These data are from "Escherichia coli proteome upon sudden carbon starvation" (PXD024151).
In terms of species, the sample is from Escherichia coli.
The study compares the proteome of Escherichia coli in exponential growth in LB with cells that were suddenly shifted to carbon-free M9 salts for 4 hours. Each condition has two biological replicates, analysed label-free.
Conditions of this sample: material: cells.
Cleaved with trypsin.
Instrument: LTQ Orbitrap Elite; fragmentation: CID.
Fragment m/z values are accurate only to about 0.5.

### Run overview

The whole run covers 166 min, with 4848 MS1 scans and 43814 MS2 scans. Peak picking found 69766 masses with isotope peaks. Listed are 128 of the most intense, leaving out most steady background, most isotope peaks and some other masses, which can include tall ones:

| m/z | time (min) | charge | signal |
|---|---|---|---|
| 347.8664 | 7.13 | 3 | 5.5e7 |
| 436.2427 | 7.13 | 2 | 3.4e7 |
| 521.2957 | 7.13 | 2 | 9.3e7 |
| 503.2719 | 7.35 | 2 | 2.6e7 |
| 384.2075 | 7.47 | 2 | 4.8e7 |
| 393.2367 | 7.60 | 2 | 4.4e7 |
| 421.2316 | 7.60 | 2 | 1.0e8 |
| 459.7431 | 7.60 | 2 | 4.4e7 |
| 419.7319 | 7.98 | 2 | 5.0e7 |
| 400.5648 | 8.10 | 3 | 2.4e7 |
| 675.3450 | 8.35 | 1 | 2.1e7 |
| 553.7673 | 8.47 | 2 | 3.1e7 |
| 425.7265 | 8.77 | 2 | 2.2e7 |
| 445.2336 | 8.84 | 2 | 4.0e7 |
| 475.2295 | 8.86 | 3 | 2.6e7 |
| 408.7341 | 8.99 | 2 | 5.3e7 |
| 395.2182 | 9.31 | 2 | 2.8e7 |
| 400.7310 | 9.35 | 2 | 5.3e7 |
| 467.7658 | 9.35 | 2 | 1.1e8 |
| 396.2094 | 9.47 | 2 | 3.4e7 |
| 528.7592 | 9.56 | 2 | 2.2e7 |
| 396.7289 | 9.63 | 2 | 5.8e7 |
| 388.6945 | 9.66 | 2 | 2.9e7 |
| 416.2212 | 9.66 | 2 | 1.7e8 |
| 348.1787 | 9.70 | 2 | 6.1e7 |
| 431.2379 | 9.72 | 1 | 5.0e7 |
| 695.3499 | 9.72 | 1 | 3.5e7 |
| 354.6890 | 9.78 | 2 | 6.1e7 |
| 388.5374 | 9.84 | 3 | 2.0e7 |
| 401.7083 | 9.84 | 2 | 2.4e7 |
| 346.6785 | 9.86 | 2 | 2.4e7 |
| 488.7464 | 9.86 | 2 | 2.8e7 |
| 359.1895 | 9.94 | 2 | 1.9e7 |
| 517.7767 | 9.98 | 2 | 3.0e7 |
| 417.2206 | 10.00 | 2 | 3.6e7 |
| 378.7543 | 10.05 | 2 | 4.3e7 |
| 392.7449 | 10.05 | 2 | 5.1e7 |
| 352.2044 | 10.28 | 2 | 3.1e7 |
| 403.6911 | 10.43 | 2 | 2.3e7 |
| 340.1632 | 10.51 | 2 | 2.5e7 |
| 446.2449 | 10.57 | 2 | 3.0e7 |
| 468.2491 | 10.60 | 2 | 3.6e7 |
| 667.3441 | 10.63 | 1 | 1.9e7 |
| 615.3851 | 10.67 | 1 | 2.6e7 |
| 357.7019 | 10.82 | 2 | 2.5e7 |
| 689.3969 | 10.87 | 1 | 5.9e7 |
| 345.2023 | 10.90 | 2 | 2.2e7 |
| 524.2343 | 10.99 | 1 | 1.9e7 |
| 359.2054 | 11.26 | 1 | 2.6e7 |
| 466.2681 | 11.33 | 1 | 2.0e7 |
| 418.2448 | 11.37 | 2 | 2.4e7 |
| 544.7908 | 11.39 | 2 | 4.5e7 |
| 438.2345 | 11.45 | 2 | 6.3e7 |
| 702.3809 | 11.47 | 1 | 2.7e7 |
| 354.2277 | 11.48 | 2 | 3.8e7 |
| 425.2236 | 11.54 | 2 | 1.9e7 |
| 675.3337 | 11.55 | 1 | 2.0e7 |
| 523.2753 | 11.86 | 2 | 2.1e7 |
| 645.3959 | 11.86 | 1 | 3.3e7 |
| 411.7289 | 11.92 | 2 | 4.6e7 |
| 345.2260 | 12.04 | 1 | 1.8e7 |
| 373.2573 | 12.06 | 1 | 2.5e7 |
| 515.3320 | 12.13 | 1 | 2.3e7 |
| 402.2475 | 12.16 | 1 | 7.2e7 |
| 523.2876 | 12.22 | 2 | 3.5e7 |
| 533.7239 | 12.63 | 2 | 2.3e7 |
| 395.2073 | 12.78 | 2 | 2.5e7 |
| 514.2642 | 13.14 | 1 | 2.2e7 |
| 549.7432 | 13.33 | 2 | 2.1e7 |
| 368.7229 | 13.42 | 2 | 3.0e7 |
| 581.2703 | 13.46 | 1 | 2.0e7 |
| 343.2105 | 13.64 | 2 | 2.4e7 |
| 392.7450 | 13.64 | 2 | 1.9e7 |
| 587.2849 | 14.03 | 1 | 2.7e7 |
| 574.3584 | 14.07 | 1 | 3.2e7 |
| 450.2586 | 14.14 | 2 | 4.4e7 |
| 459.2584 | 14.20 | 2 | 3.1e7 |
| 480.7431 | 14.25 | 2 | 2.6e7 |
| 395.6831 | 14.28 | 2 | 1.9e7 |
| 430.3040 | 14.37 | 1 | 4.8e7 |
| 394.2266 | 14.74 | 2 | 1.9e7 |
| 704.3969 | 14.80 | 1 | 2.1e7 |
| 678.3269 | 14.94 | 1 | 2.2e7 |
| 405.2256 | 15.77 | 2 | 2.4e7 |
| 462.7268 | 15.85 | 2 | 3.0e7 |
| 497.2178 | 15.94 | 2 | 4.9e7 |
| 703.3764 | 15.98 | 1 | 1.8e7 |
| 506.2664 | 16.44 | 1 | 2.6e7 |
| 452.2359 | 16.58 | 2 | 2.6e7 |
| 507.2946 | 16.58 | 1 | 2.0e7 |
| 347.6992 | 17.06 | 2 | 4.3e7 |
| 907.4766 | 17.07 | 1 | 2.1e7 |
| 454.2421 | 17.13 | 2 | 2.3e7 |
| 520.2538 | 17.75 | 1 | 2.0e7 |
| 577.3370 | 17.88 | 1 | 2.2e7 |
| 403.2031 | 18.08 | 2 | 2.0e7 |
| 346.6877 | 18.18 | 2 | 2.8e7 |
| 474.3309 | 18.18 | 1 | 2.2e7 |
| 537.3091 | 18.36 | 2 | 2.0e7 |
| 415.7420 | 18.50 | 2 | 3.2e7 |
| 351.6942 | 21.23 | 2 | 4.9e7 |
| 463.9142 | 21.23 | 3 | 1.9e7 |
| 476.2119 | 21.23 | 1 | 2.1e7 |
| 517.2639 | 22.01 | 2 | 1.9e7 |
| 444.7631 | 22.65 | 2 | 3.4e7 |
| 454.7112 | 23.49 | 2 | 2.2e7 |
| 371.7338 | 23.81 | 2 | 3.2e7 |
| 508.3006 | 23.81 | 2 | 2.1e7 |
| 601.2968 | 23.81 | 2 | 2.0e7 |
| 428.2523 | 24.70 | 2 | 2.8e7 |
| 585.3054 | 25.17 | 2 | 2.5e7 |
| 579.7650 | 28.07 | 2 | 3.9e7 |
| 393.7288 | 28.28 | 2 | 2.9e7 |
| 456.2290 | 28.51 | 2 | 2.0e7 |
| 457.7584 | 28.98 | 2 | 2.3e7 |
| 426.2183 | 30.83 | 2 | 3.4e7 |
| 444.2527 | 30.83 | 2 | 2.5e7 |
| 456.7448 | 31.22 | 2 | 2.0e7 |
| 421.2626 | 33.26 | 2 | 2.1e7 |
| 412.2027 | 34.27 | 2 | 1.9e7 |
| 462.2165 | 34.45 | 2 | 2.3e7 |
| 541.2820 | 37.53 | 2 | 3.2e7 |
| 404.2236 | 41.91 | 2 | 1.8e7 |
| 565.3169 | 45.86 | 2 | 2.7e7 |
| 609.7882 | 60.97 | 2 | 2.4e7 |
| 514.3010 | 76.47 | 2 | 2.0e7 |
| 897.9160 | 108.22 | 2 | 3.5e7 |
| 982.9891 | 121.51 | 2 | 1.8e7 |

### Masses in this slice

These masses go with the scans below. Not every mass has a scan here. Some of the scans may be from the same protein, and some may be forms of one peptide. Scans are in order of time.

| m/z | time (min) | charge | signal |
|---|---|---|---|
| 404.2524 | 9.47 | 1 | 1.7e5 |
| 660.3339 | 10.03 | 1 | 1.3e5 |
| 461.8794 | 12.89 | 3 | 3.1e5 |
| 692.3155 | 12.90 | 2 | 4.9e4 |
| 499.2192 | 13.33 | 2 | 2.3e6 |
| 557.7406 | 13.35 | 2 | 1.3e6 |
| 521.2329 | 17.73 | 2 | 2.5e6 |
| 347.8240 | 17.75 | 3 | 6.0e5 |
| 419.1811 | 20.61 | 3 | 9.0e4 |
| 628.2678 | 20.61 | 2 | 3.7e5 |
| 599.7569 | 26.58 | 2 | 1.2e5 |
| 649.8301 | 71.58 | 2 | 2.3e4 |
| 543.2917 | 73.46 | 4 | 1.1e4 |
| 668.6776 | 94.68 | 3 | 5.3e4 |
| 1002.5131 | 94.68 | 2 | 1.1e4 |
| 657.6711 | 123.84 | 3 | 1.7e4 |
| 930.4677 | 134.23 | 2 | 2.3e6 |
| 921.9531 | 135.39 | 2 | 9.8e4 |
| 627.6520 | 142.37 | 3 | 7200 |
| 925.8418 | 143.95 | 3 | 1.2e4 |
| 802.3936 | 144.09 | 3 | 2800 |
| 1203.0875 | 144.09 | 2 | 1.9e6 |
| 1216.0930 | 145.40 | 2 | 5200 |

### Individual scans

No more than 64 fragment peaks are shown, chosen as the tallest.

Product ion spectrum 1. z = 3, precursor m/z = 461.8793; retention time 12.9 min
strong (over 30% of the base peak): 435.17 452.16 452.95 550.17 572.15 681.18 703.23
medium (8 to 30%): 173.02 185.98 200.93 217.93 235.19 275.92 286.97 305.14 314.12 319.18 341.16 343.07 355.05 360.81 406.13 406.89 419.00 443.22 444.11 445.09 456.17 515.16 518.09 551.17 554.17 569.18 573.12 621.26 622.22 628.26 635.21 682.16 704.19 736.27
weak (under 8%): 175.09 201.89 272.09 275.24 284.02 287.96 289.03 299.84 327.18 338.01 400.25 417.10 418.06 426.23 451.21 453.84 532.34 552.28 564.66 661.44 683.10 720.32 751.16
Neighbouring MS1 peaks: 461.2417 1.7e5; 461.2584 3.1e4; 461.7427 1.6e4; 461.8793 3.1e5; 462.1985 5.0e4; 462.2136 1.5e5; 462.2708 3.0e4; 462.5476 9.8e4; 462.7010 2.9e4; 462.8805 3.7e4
Matched peaks:
mz,ion
275.24,y2+
435.17,y3+
550.17,y4+
681.18,y5+
341.16,y5++
515.16,b5+
572.15,b6+
703.23,b7+
417.10,y3-H2O+
554.17,b6-H2O+
343.07,b7-H2O++
551.17,y4+ isotope
573.12,b6+ isotope
682.16,y5+ isotope
704.19,b7+ isotope
Peptide matches:
1. ERTGAGMMDC(cam)KK [0.99]

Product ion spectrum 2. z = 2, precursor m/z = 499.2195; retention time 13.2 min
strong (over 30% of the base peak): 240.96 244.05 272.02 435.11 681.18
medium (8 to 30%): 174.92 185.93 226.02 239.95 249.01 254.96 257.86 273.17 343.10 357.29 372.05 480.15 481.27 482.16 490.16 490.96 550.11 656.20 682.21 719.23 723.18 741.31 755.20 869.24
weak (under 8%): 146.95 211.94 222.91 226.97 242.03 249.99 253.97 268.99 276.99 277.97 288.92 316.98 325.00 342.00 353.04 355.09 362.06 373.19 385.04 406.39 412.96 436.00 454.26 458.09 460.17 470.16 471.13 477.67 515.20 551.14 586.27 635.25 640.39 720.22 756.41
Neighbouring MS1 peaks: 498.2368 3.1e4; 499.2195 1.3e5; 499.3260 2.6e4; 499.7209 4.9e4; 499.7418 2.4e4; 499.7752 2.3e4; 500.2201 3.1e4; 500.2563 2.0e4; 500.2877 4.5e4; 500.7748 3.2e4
Compared with scan 1, this peptide measures about 386.19 Da lighter. Shared peaks include scan 1's y3+, y4+ and y5+. Moved by the same mass: that scan's b6+ to 185.93 (b3+ here), b7+ to 316.98 (b4+ here).
Matched peaks:
mz,ion
146.95,y1+
435.11,y3+
550.11,y4+
681.18,y5+
869.24,y7+
185.93,b3+
316.98,b4+
723.18,b7+
490.16,parent-H2O++
436.00,y3+ isotope
551.14,y4+ isotope
682.21,y5+ isotope
Peptide matches:
1. GAGMMDC(cam)KK [0.99]

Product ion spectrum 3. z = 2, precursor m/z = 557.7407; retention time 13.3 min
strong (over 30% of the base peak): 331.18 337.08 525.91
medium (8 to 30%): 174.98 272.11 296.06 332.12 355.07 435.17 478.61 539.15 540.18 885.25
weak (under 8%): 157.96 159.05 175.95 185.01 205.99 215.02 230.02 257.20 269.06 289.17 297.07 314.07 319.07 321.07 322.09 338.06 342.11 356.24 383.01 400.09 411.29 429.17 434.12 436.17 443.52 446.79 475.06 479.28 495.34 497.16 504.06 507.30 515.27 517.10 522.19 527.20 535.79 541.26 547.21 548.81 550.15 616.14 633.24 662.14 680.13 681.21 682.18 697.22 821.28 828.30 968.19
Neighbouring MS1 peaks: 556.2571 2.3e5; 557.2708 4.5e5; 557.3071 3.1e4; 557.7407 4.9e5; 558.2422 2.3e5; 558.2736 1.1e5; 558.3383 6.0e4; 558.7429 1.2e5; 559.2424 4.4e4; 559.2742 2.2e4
Against scan 2, the neutral mass is about 117.04 Da heavier. The two peak together, so the shorter may have broken off the longer in the ion source. The peaks in common include that scan's y3+, y4+ and y5+. Moved by the same mass: that scan's b4+ to 434.12 (b5+ here).
Matched peaks:
mz,ion
435.17,y3+
550.15,y4+
681.21,y5+
828.30,y6+
885.25,y7+
478.61,y8++
230.02,b3+
434.12,b5+
680.13,b7+
968.19,b9+
257.20,y2-H2O+
269.06,b4-H2O+
547.21,b6-H2O+
662.14,b7-H2O+
436.17,y3+ isotope
682.18,y5+ isotope
Peptide matches:
1. TGAGM(ox)MDC(cam)KK [0.70]
2. TGAGMM(ox)DC(cam)KK [0.25]
Too few site-determining ions to place the modification firmly.

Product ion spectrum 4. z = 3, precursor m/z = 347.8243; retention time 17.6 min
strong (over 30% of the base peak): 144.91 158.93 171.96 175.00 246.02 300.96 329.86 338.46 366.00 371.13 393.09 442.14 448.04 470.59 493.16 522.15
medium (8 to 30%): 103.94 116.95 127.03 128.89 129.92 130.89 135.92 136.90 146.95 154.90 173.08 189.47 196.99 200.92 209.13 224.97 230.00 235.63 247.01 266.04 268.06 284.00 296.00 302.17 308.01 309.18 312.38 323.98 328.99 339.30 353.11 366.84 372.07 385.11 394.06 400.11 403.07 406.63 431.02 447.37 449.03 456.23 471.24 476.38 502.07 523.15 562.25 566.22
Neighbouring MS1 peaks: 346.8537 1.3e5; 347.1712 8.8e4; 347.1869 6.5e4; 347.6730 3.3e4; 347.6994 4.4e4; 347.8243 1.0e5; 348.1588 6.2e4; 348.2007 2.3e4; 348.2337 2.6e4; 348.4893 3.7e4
Matched peaks:
mz,ion
146.95,y1+
493.16,y4+
406.63,y7++
442.14,y8++
470.59,y9++
158.93,b2+
230.00,b3+
448.04,b9++
103.94,imm M
Peptide matches:
1. TGAGMMDCKK [0.99]

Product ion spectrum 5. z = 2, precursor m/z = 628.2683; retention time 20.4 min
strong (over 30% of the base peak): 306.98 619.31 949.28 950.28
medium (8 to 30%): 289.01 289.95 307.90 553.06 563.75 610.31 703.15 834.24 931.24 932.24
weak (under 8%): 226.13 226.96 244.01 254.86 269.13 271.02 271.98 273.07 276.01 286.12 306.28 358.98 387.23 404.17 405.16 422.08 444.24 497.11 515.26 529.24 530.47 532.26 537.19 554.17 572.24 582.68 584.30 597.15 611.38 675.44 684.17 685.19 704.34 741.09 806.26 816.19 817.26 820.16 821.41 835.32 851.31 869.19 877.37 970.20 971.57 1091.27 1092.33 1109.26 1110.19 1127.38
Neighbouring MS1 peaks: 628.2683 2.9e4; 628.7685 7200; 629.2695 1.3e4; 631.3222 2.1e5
Compared with scan 1, the neutral mass is about 128.09 Da lighter. Recurring here: scan 1's b5+, b6+ and b7+. Shifted by that mass: scan 1's y3+ to 306.98 (y2+ here), y4+ to 422.08 (y3+ here), y5+ to 553.06 (y4+ here).
Matched peaks:
mz,ion
306.98,y2+
422.08,y3+
553.06,y4+
741.09,y6+
970.20,y9+
563.75,y10++
286.12,b2+
515.26,b5+
572.24,b6+
703.15,b7+
834.24,b8+
949.28,b9+
1109.26,b10+
289.01,y2-H2O+
269.13,b2-NH3+
497.11,b5-H2O+
685.19,b7-H2O+
816.19,b8-H2O+
931.24,b9-H2O+
1091.27,b10-H2O+
806.26,a8+
619.31,parent-H2O++
704.34,b7+ isotope
835.32,b8+ isotope
950.28,b9+ isotope
1110.19,b10+ isotope
Peptide matches:
1. ERTGAGMMDC(cam)K [0.99]

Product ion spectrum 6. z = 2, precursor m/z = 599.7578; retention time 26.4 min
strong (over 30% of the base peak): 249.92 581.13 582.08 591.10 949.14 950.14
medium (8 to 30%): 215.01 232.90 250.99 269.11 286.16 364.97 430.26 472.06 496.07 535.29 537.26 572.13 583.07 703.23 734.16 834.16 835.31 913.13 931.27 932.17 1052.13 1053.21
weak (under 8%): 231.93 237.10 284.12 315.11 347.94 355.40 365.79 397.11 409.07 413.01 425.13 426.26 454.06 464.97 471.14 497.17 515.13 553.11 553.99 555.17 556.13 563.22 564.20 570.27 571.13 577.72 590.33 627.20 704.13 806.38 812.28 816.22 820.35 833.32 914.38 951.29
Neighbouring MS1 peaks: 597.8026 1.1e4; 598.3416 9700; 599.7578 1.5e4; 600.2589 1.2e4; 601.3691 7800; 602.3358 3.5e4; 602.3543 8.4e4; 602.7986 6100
Compared with scan 5, the neutral mass is about 57.02 Da lighter. The peaks in common include scan 5's b5+, b6+, b7+, b8+ and b9+. Moved by the same mass, divided by the ion's charge: scan 5's y2+ to 249.92, y3+ to 364.97, y4+ to 496.07, y9+ to 913.13, y10++ to 535.29.
Matched peaks:
mz,ion
249.92,y2+
364.97,y3+
496.07,y4+
627.20,y5+
812.28,y8+
913.13,y9+
535.29,y10++
515.13,b5+
572.13,b6+
703.23,b7+
834.16,b8+
949.14,b9+
231.93,y2-H2O+
232.90,y2-NH3+
347.94,y3-NH3+
269.11,b2-NH3+
555.17,b6-NH3+
816.22,b8-H2O+
931.27,b9-H2O+
365.79,y3+ isotope
704.13,b7+ isotope
835.31,b8+ isotope
950.14,b9+ isotope
Peptide matches:
1. ERTGAGMMDCK [0.99]

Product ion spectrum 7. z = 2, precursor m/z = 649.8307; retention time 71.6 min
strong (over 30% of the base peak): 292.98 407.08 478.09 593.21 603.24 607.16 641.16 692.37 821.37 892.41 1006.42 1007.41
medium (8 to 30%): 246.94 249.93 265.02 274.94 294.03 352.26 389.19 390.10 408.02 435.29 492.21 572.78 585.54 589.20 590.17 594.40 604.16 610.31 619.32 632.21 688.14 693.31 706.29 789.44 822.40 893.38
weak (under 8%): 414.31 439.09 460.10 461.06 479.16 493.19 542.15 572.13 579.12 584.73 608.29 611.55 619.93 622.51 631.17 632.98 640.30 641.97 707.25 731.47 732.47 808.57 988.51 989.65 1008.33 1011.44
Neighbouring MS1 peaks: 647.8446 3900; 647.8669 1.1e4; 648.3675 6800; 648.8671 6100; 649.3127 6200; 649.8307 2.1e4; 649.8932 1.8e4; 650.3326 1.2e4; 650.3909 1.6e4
Matched peaks:
mz,ion
435.29,y3+
492.21,y4+
593.21,y5+
692.37,y6+
821.37,y7+
892.41,y8+
1006.42,y9+
572.13,y10++
292.98,b2+
407.08,b3+
478.09,b4+
607.16,b5+
706.29,b6+
1011.44,b9+
988.51,y9-H2O+
274.94,b2-H2O+
389.19,b3-H2O+
460.10,b4-H2O+
589.20,b5-H2O+
688.14,b6-H2O+
265.02,a2+
641.16,parent-H2O++
408.02,b3+ isotope
479.16,b4+ isotope
493.19,y4+ isotope
594.40,y5+ isotope
608.29,b5+ isotope
693.31,y6+ isotope
707.25,b6+ isotope
822.40,y7+ isotope
893.38,y8+ isotope
1007.41,y9+ isotope
Peptide matches:
1. (+26)-EHNAEVTGFIR [0.85]

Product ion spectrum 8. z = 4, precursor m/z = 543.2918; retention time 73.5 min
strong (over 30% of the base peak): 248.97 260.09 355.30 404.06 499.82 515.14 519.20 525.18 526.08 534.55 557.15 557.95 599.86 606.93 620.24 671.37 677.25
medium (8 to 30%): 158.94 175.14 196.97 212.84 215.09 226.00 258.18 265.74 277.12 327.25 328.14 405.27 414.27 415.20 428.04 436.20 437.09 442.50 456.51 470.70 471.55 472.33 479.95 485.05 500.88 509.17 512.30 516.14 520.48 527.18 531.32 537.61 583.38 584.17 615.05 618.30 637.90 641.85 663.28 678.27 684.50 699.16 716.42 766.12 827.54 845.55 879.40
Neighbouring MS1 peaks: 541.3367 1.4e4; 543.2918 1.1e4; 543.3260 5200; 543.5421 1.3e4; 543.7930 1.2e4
Matched peaks:
mz,ion
404.06,y4+
519.20,y5+
620.24,y6+
557.15,y10++
606.93,y11++
663.28,y12++
599.86,y16+++
671.37,y18+++
158.94,b2+
260.09,b3+
Peptide matches:
1. TGTLTQDKIVLENHTDISGK [0.99]

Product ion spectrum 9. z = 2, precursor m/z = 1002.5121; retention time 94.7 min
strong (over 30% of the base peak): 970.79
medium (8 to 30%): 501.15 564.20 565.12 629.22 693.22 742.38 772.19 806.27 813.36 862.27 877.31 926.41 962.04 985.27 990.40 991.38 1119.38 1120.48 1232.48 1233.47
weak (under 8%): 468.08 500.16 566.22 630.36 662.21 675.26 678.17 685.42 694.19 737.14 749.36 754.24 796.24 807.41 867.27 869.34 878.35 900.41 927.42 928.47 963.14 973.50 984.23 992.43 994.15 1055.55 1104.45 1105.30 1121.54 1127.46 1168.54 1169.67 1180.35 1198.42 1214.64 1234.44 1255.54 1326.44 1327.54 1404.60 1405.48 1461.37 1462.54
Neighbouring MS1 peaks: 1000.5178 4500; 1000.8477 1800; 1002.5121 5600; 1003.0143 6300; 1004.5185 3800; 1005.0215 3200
Matched peaks:
mz,ion
564.20,y4+
693.22,y5+
806.27,y6+
877.31,y7+
990.40,y8+
1119.38,y9+
1232.48,y10+
1404.60,y12+
772.19,b8+
1127.46,b11+
1198.42,b12+
675.26,y5-H2O+
468.08,b5-H2O+
754.24,b8-H2O+
867.27,b9-H2O+
629.22,a7+
694.19,y5+ isotope
807.41,y6+ isotope
878.35,y7+ isotope
1120.48,y9+ isotope
1233.47,y10+ isotope
1405.48,y12+ isotope
Peptide matches:
1. ALTEANGDIELAIENM(ox)RK [0.90]

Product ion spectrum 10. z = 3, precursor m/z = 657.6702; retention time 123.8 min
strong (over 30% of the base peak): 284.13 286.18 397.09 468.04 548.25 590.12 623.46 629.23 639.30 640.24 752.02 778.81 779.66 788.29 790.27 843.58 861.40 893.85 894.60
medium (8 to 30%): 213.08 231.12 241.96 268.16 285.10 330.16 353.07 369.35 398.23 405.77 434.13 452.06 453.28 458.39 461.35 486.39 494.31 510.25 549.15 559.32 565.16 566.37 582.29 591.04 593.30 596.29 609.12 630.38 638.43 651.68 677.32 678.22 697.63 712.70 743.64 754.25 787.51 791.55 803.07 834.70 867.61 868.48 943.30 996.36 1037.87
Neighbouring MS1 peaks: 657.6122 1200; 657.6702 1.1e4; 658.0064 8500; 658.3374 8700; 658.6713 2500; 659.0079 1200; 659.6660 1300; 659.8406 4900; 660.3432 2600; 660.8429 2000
Matched peaks: -
Peptide matches: no peptide assigned

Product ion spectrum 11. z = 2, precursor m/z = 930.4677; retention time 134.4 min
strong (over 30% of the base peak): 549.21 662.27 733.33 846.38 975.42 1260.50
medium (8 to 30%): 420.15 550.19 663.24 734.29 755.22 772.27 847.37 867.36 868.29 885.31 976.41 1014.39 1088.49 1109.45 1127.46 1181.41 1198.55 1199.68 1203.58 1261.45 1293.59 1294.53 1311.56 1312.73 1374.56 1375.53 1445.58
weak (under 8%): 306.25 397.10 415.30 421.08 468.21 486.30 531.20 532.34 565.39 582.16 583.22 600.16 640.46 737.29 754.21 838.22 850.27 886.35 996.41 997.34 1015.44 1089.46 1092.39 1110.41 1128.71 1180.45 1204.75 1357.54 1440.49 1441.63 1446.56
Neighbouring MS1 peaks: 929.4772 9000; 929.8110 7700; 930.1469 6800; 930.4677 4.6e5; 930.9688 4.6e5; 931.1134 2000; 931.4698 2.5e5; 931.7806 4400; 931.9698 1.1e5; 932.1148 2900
Against scan 9, this peptide measures about 144.09 Da lighter. Shared peaks include scan 9's b8+, b11+ and b12+. Shifted by that mass: that scan's y4+ to 420.15 (y3+ here), y5+ to 549.21 (y4+ here), y6+ to 662.27 (y5+ here), y7+ to 733.33 (y6+ here), y8+ to 846.38 (y7+ here).
Matched peaks:
mz,ion
306.25,y2+
420.15,y3+
549.21,y4+
662.27,y5+
733.33,y6+
846.38,y7+
975.42,y8+
1088.49,y9+
1203.58,y10+
1260.50,y11+
1374.56,y12+
1445.58,y13+
486.30,b5+
600.16,b6+
772.27,b8+
885.31,b9+
1014.39,b10+
1127.46,b11+
1198.55,b12+
1311.56,b13+
531.20,y4-H2O+
1357.54,y12-NH3+
397.10,b4-H2O+
468.21,b5-H2O+
582.16,b6-H2O+
754.21,b8-H2O+
755.22,b8-NH3+
867.36,b9-H2O+
996.41,b10-H2O+
997.34,b10-NH3+
1109.45,b11-H2O+
1180.45,b12-H2O+
1181.41,b12-NH3+
1293.59,b13-H2O+
421.08,y3+ isotope
550.19,y4+ isotope
663.24,y5+ isotope
734.29,y6+ isotope
847.37,y7+ isotope
886.35,b9+ isotope
976.41,y8+ isotope
1015.44,b10+ isotope
1089.46,y9+ isotope
1199.68,b12+ isotope
1204.75,y10+ isotope
1261.45,y11+ isotope
1294.53,b13-H2O+ isotope
1312.73,b13+ isotope
1375.53,y12+ isotope
1446.56,y13+ isotope
Peptide matches:
1. ALTEANGDIELAIENMR [0.99]

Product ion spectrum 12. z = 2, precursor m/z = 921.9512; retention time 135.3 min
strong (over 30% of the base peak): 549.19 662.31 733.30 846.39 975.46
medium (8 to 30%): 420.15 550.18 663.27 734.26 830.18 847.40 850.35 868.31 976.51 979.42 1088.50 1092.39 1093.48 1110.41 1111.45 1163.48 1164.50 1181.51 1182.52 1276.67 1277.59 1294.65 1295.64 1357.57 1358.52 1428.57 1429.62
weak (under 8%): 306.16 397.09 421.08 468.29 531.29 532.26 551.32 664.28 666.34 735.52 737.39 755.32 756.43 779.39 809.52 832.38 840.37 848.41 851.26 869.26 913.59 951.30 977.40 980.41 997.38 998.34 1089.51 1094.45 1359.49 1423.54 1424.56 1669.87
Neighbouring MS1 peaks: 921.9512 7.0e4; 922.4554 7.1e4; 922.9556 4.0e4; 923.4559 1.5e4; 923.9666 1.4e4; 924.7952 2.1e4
Against scan 11, the neutral mass is about 17.03 Da lighter. Shared peaks include that scan's y2+, y3+, y4+, y5+, y6+, y7+, y8+ and y9+. Moved by the same mass: scan 11's b8+ to 755.32, b9+ to 868.31, b10+ to 997.38, b11+ to 1110.41, b12+ to 1181.51.
Matched peaks:
mz,ion
306.16,y2+
420.15,y3+
549.19,y4+
662.31,y5+
733.30,y6+
846.39,y7+
975.46,y8+
1088.50,y9+
1357.57,y12+
1428.57,y13+
779.39,y14++
830.18,y15++
755.32,b8+
868.31,b9+
997.38,b10+
1110.41,b11+
1181.51,b12+
1294.65,b13+
1423.54,b14+
531.29,y4-H2O+
532.26,y4-NH3+
397.09,b4-H2O+
468.29,b5-H2O+
737.39,b8-H2O+
850.35,b9-H2O+
979.42,b10-H2O+
1092.39,b11-H2O+
1163.48,b12-H2O+
1276.67,b13-H2O+
840.37,a9+
421.08,y3+ isotope
550.18,y4+ isotope
663.27,y5+ isotope
734.26,y6+ isotope
756.43,b8+ isotope
847.40,y7+ isotope
869.26,b9+ isotope
976.51,y8+ isotope
1089.51,y9+ isotope
1111.45,b11+ isotope
1182.52,b12+ isotope
1295.64,b13+ isotope
1358.52,y12+ isotope
1429.62,y13+ isotope
Peptide matches:
1. ALTEAN(-nh3)GDIELAIENMR [0.70]

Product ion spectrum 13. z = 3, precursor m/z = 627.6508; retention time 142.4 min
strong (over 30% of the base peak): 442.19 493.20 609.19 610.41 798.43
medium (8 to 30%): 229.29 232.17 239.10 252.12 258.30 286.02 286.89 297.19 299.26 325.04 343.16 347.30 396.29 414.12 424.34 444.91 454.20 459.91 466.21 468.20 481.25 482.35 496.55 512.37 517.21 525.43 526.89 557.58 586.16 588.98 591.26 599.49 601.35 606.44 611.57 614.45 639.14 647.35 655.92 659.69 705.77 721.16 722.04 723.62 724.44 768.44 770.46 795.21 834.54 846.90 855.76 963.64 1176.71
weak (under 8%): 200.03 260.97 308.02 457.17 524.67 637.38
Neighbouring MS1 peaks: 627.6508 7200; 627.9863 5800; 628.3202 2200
Matched peaks:
mz,ion
493.20,y4+
606.44,y5+
834.54,y7+
482.35,y8++
798.43,y14++
286.02,b3+
343.16,b4+
442.19,b5+
609.19,b6+
459.91,b9++
524.67,b10++
588.98,b11++
768.44,b14++
Peptide matches:
1. GDLGVEIPVEEVIFAQK with a calcium ion in place of two protons (+37.947 Da); the site is not settled [0.90]

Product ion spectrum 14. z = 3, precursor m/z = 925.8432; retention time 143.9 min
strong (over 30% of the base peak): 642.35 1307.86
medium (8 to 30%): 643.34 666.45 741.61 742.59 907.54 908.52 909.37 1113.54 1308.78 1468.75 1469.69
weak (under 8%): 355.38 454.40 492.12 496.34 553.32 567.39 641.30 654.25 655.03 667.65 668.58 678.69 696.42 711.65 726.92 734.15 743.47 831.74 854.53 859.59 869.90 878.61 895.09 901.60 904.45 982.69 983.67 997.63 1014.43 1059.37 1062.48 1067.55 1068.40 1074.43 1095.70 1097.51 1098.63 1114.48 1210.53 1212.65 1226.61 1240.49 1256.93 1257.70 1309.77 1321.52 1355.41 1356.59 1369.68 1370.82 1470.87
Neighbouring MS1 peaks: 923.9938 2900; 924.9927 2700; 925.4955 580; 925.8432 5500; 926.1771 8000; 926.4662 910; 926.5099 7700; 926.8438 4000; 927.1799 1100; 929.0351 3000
Matched peaks:
mz,ion
642.35,y6+
741.61,y7+
854.53,y8+
982.69,y9+
1307.86,y12+
1113.54,b10+
1226.61,b11+
1468.75,b13+
1067.55,b19++
553.32,b5-NH3+
643.34,y6+ isotope
742.59,y7+ isotope
983.67,y9+ isotope
1114.48,b10+ isotope
1308.78,y12+ isotope
1469.69,b13+ isotope
Peptide matches:
1. VINDKGENGWLEIPIDQLVPGDIIK [0.90]

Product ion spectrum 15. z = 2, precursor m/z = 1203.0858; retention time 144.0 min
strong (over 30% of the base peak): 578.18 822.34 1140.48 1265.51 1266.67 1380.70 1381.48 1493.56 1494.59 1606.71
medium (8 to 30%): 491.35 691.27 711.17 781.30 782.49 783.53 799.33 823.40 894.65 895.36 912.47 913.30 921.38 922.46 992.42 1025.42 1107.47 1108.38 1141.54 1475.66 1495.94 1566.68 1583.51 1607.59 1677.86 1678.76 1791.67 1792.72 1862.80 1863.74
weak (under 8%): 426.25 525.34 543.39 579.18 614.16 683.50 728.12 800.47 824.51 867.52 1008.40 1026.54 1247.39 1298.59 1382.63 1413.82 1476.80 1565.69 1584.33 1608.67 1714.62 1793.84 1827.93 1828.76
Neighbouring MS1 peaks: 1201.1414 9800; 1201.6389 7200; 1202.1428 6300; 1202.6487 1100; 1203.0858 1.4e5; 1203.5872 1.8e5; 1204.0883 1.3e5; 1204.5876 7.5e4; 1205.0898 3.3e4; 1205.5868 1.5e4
Matched peaks:
mz,ion
491.35,y5+
578.18,y6+
691.27,y7+
822.34,y8+
921.38,y9+
992.42,y10+
1107.47,y11+
1265.51,y13+
1380.70,y14+
1493.56,y15+
1606.71,y16+
1677.86,y17+
1791.67,y18+
1862.80,y19+
614.16,b7+
728.12,b8+
799.33,b9+
912.47,b10+
1025.42,b11+
1140.48,b12+
1298.59,b14+
1714.62,b18+
1827.93,b19+
1247.39,y13-H2O+
1475.66,y15-H2O+
426.25,b5-H2O+
525.34,b6-H2O+
711.17,b8-NH3+
781.30,b9-H2O+
895.36,b10-NH3+
1008.40,b11-NH3+
1565.69,b17-H2O+
1566.68,b17-NH3+
579.18,y6+ isotope
800.47,b9+ isotope
823.40,y8+ isotope
913.30,b10+ isotope
922.46,y9+ isotope
1026.54,b11+ isotope
1108.38,y11+ isotope
1141.54,b12+ isotope
1266.67,y13+ isotope
1476.80,y15-H2O+ isotope
1494.59,y15+ isotope
1607.59,y16+ isotope
1678.76,y17+ isotope
1792.72,y18+ isotope
1828.76,b19+ isotope
1863.74,y19+ isotope
Peptide matches:
1. AEAGDVANAILDGTDAVMLSGESAK [0.99]

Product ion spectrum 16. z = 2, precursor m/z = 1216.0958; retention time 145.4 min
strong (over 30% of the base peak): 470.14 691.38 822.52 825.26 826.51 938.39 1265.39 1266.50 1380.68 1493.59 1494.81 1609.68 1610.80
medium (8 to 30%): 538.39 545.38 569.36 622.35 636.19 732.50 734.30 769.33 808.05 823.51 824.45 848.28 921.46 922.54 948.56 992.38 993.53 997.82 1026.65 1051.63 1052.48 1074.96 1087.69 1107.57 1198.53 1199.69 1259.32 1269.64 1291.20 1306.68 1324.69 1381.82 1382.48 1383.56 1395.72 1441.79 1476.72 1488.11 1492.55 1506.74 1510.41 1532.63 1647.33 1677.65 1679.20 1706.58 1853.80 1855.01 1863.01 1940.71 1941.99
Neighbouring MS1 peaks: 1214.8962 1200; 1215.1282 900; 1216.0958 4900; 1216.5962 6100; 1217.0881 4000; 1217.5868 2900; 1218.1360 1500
Compared with scan 15, this peptide measures about 26.02 Da heavier. The peaks in common include that scan's y8+, y10+, y11+, y13+, y14+, y15+, y17+ and y19+. Shifted by that mass: that scan's b9+ to 825.26, b10+ to 938.39, b11+ to 1051.63, b14+ to 1324.69, b19+ to 1853.80.
Matched peaks:
mz,ion
691.38,y7+
822.52,y8+
992.38,y10+
1107.57,y11+
1265.39,y13+
1380.68,y14+
1493.59,y15+
1677.65,y17+
1863.01,y19+
470.14,b5+
569.36,b6+
825.26,b9+
938.39,b10+
1051.63,b11+
1324.69,b14+
1609.68,b17+
1853.80,b19+
1940.71,b20+
1476.72,y15-NH3+
622.35,b7-H2O+
1306.68,b14-H2O+
1492.55,b16-H2O+
921.46,y9+ or b10-NH3+
823.51,y8+ isotope
1266.50,y13+ isotope
1381.82,y14+ isotope
1610.80,b17+ isotope
Peptide matches:
1. (+26)-AEAGDVANAILDGTDAVMLSGESAK [0.90]

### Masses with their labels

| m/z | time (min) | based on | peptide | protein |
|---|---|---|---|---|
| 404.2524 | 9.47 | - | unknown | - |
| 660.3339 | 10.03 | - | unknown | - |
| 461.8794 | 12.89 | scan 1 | ERTGAGMMDC(cam)KK | tsf |
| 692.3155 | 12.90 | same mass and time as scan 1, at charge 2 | ERTGAGMMDC(cam)KK | tsf |
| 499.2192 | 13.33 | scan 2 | GAGMMDC(cam)KK | tsf |
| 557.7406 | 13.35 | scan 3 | TGAGM(ox)MDC(cam)KK (site uncertain) | tsf |
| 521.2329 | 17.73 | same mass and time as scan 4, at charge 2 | TGAGMMDCKK | tsf |
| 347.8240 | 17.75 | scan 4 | TGAGMMDCKK | tsf |
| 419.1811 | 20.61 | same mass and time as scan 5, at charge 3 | ERTGAGMMDC(cam)K | tsf |
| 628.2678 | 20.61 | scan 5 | ERTGAGMMDC(cam)K | tsf |
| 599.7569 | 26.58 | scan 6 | ERTGAGMMDCK | tsf |
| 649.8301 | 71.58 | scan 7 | (+26)-EHNAEVTGFIR | tsf |
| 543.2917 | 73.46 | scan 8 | TGTLTQDKIVLENHTDISGK | mgtA |
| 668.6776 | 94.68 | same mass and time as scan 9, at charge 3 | ALTEANGDIELAIENM(ox)RK | tsf |
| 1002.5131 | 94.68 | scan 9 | ALTEANGDIELAIENM(ox)RK | tsf |
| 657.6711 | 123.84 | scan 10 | unknown | - |
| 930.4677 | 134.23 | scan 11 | ALTEANGDIELAIENMR | tsf |
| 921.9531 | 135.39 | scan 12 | ALTEAN(-nh3)GDIELAIENMR (uncertain) | tsf, if the peptide is right |
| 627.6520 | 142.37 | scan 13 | GDLGVEIPVEEVIFAQK and a calcium ion in place of two protons (+37.947 Da), position not fixed by the fragments | pykF |
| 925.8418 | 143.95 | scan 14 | VINDKGENGWLEIPIDQLVPGDIIK | mgtA |
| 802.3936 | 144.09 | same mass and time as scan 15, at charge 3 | AEAGDVANAILDGTDAVMLSGESAK | pykF |
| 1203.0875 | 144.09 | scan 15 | AEAGDVANAILDGTDAVMLSGESAK | pykF |
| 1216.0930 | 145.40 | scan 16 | (+26)-AEAGDVANAILDGTDAVMLSGESAK | pykF |

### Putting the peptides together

- Scans 1, 2, 3, 4, 5, 6, 7, 9 and 11: 7 peptides of Elongation factor Ts (tsf, P0A6P3). These scans cover residues 14-43 and 248-258 of its 283 residues. Scan 12 may belong here too.
- Scans 8 and 14: 2 peptides of Magnesium-transporting ATPase, P-type 1 (mgtA, P0ABB9). These scans cover residues 162-186 and 375-394 of its 898 residues.
- Scans 13, 15 and 16: 2 peptides of Pyruvate kinase I (pykF, P0AD62). These scans cover residues 245-261 and 293-317 of its 470 residues.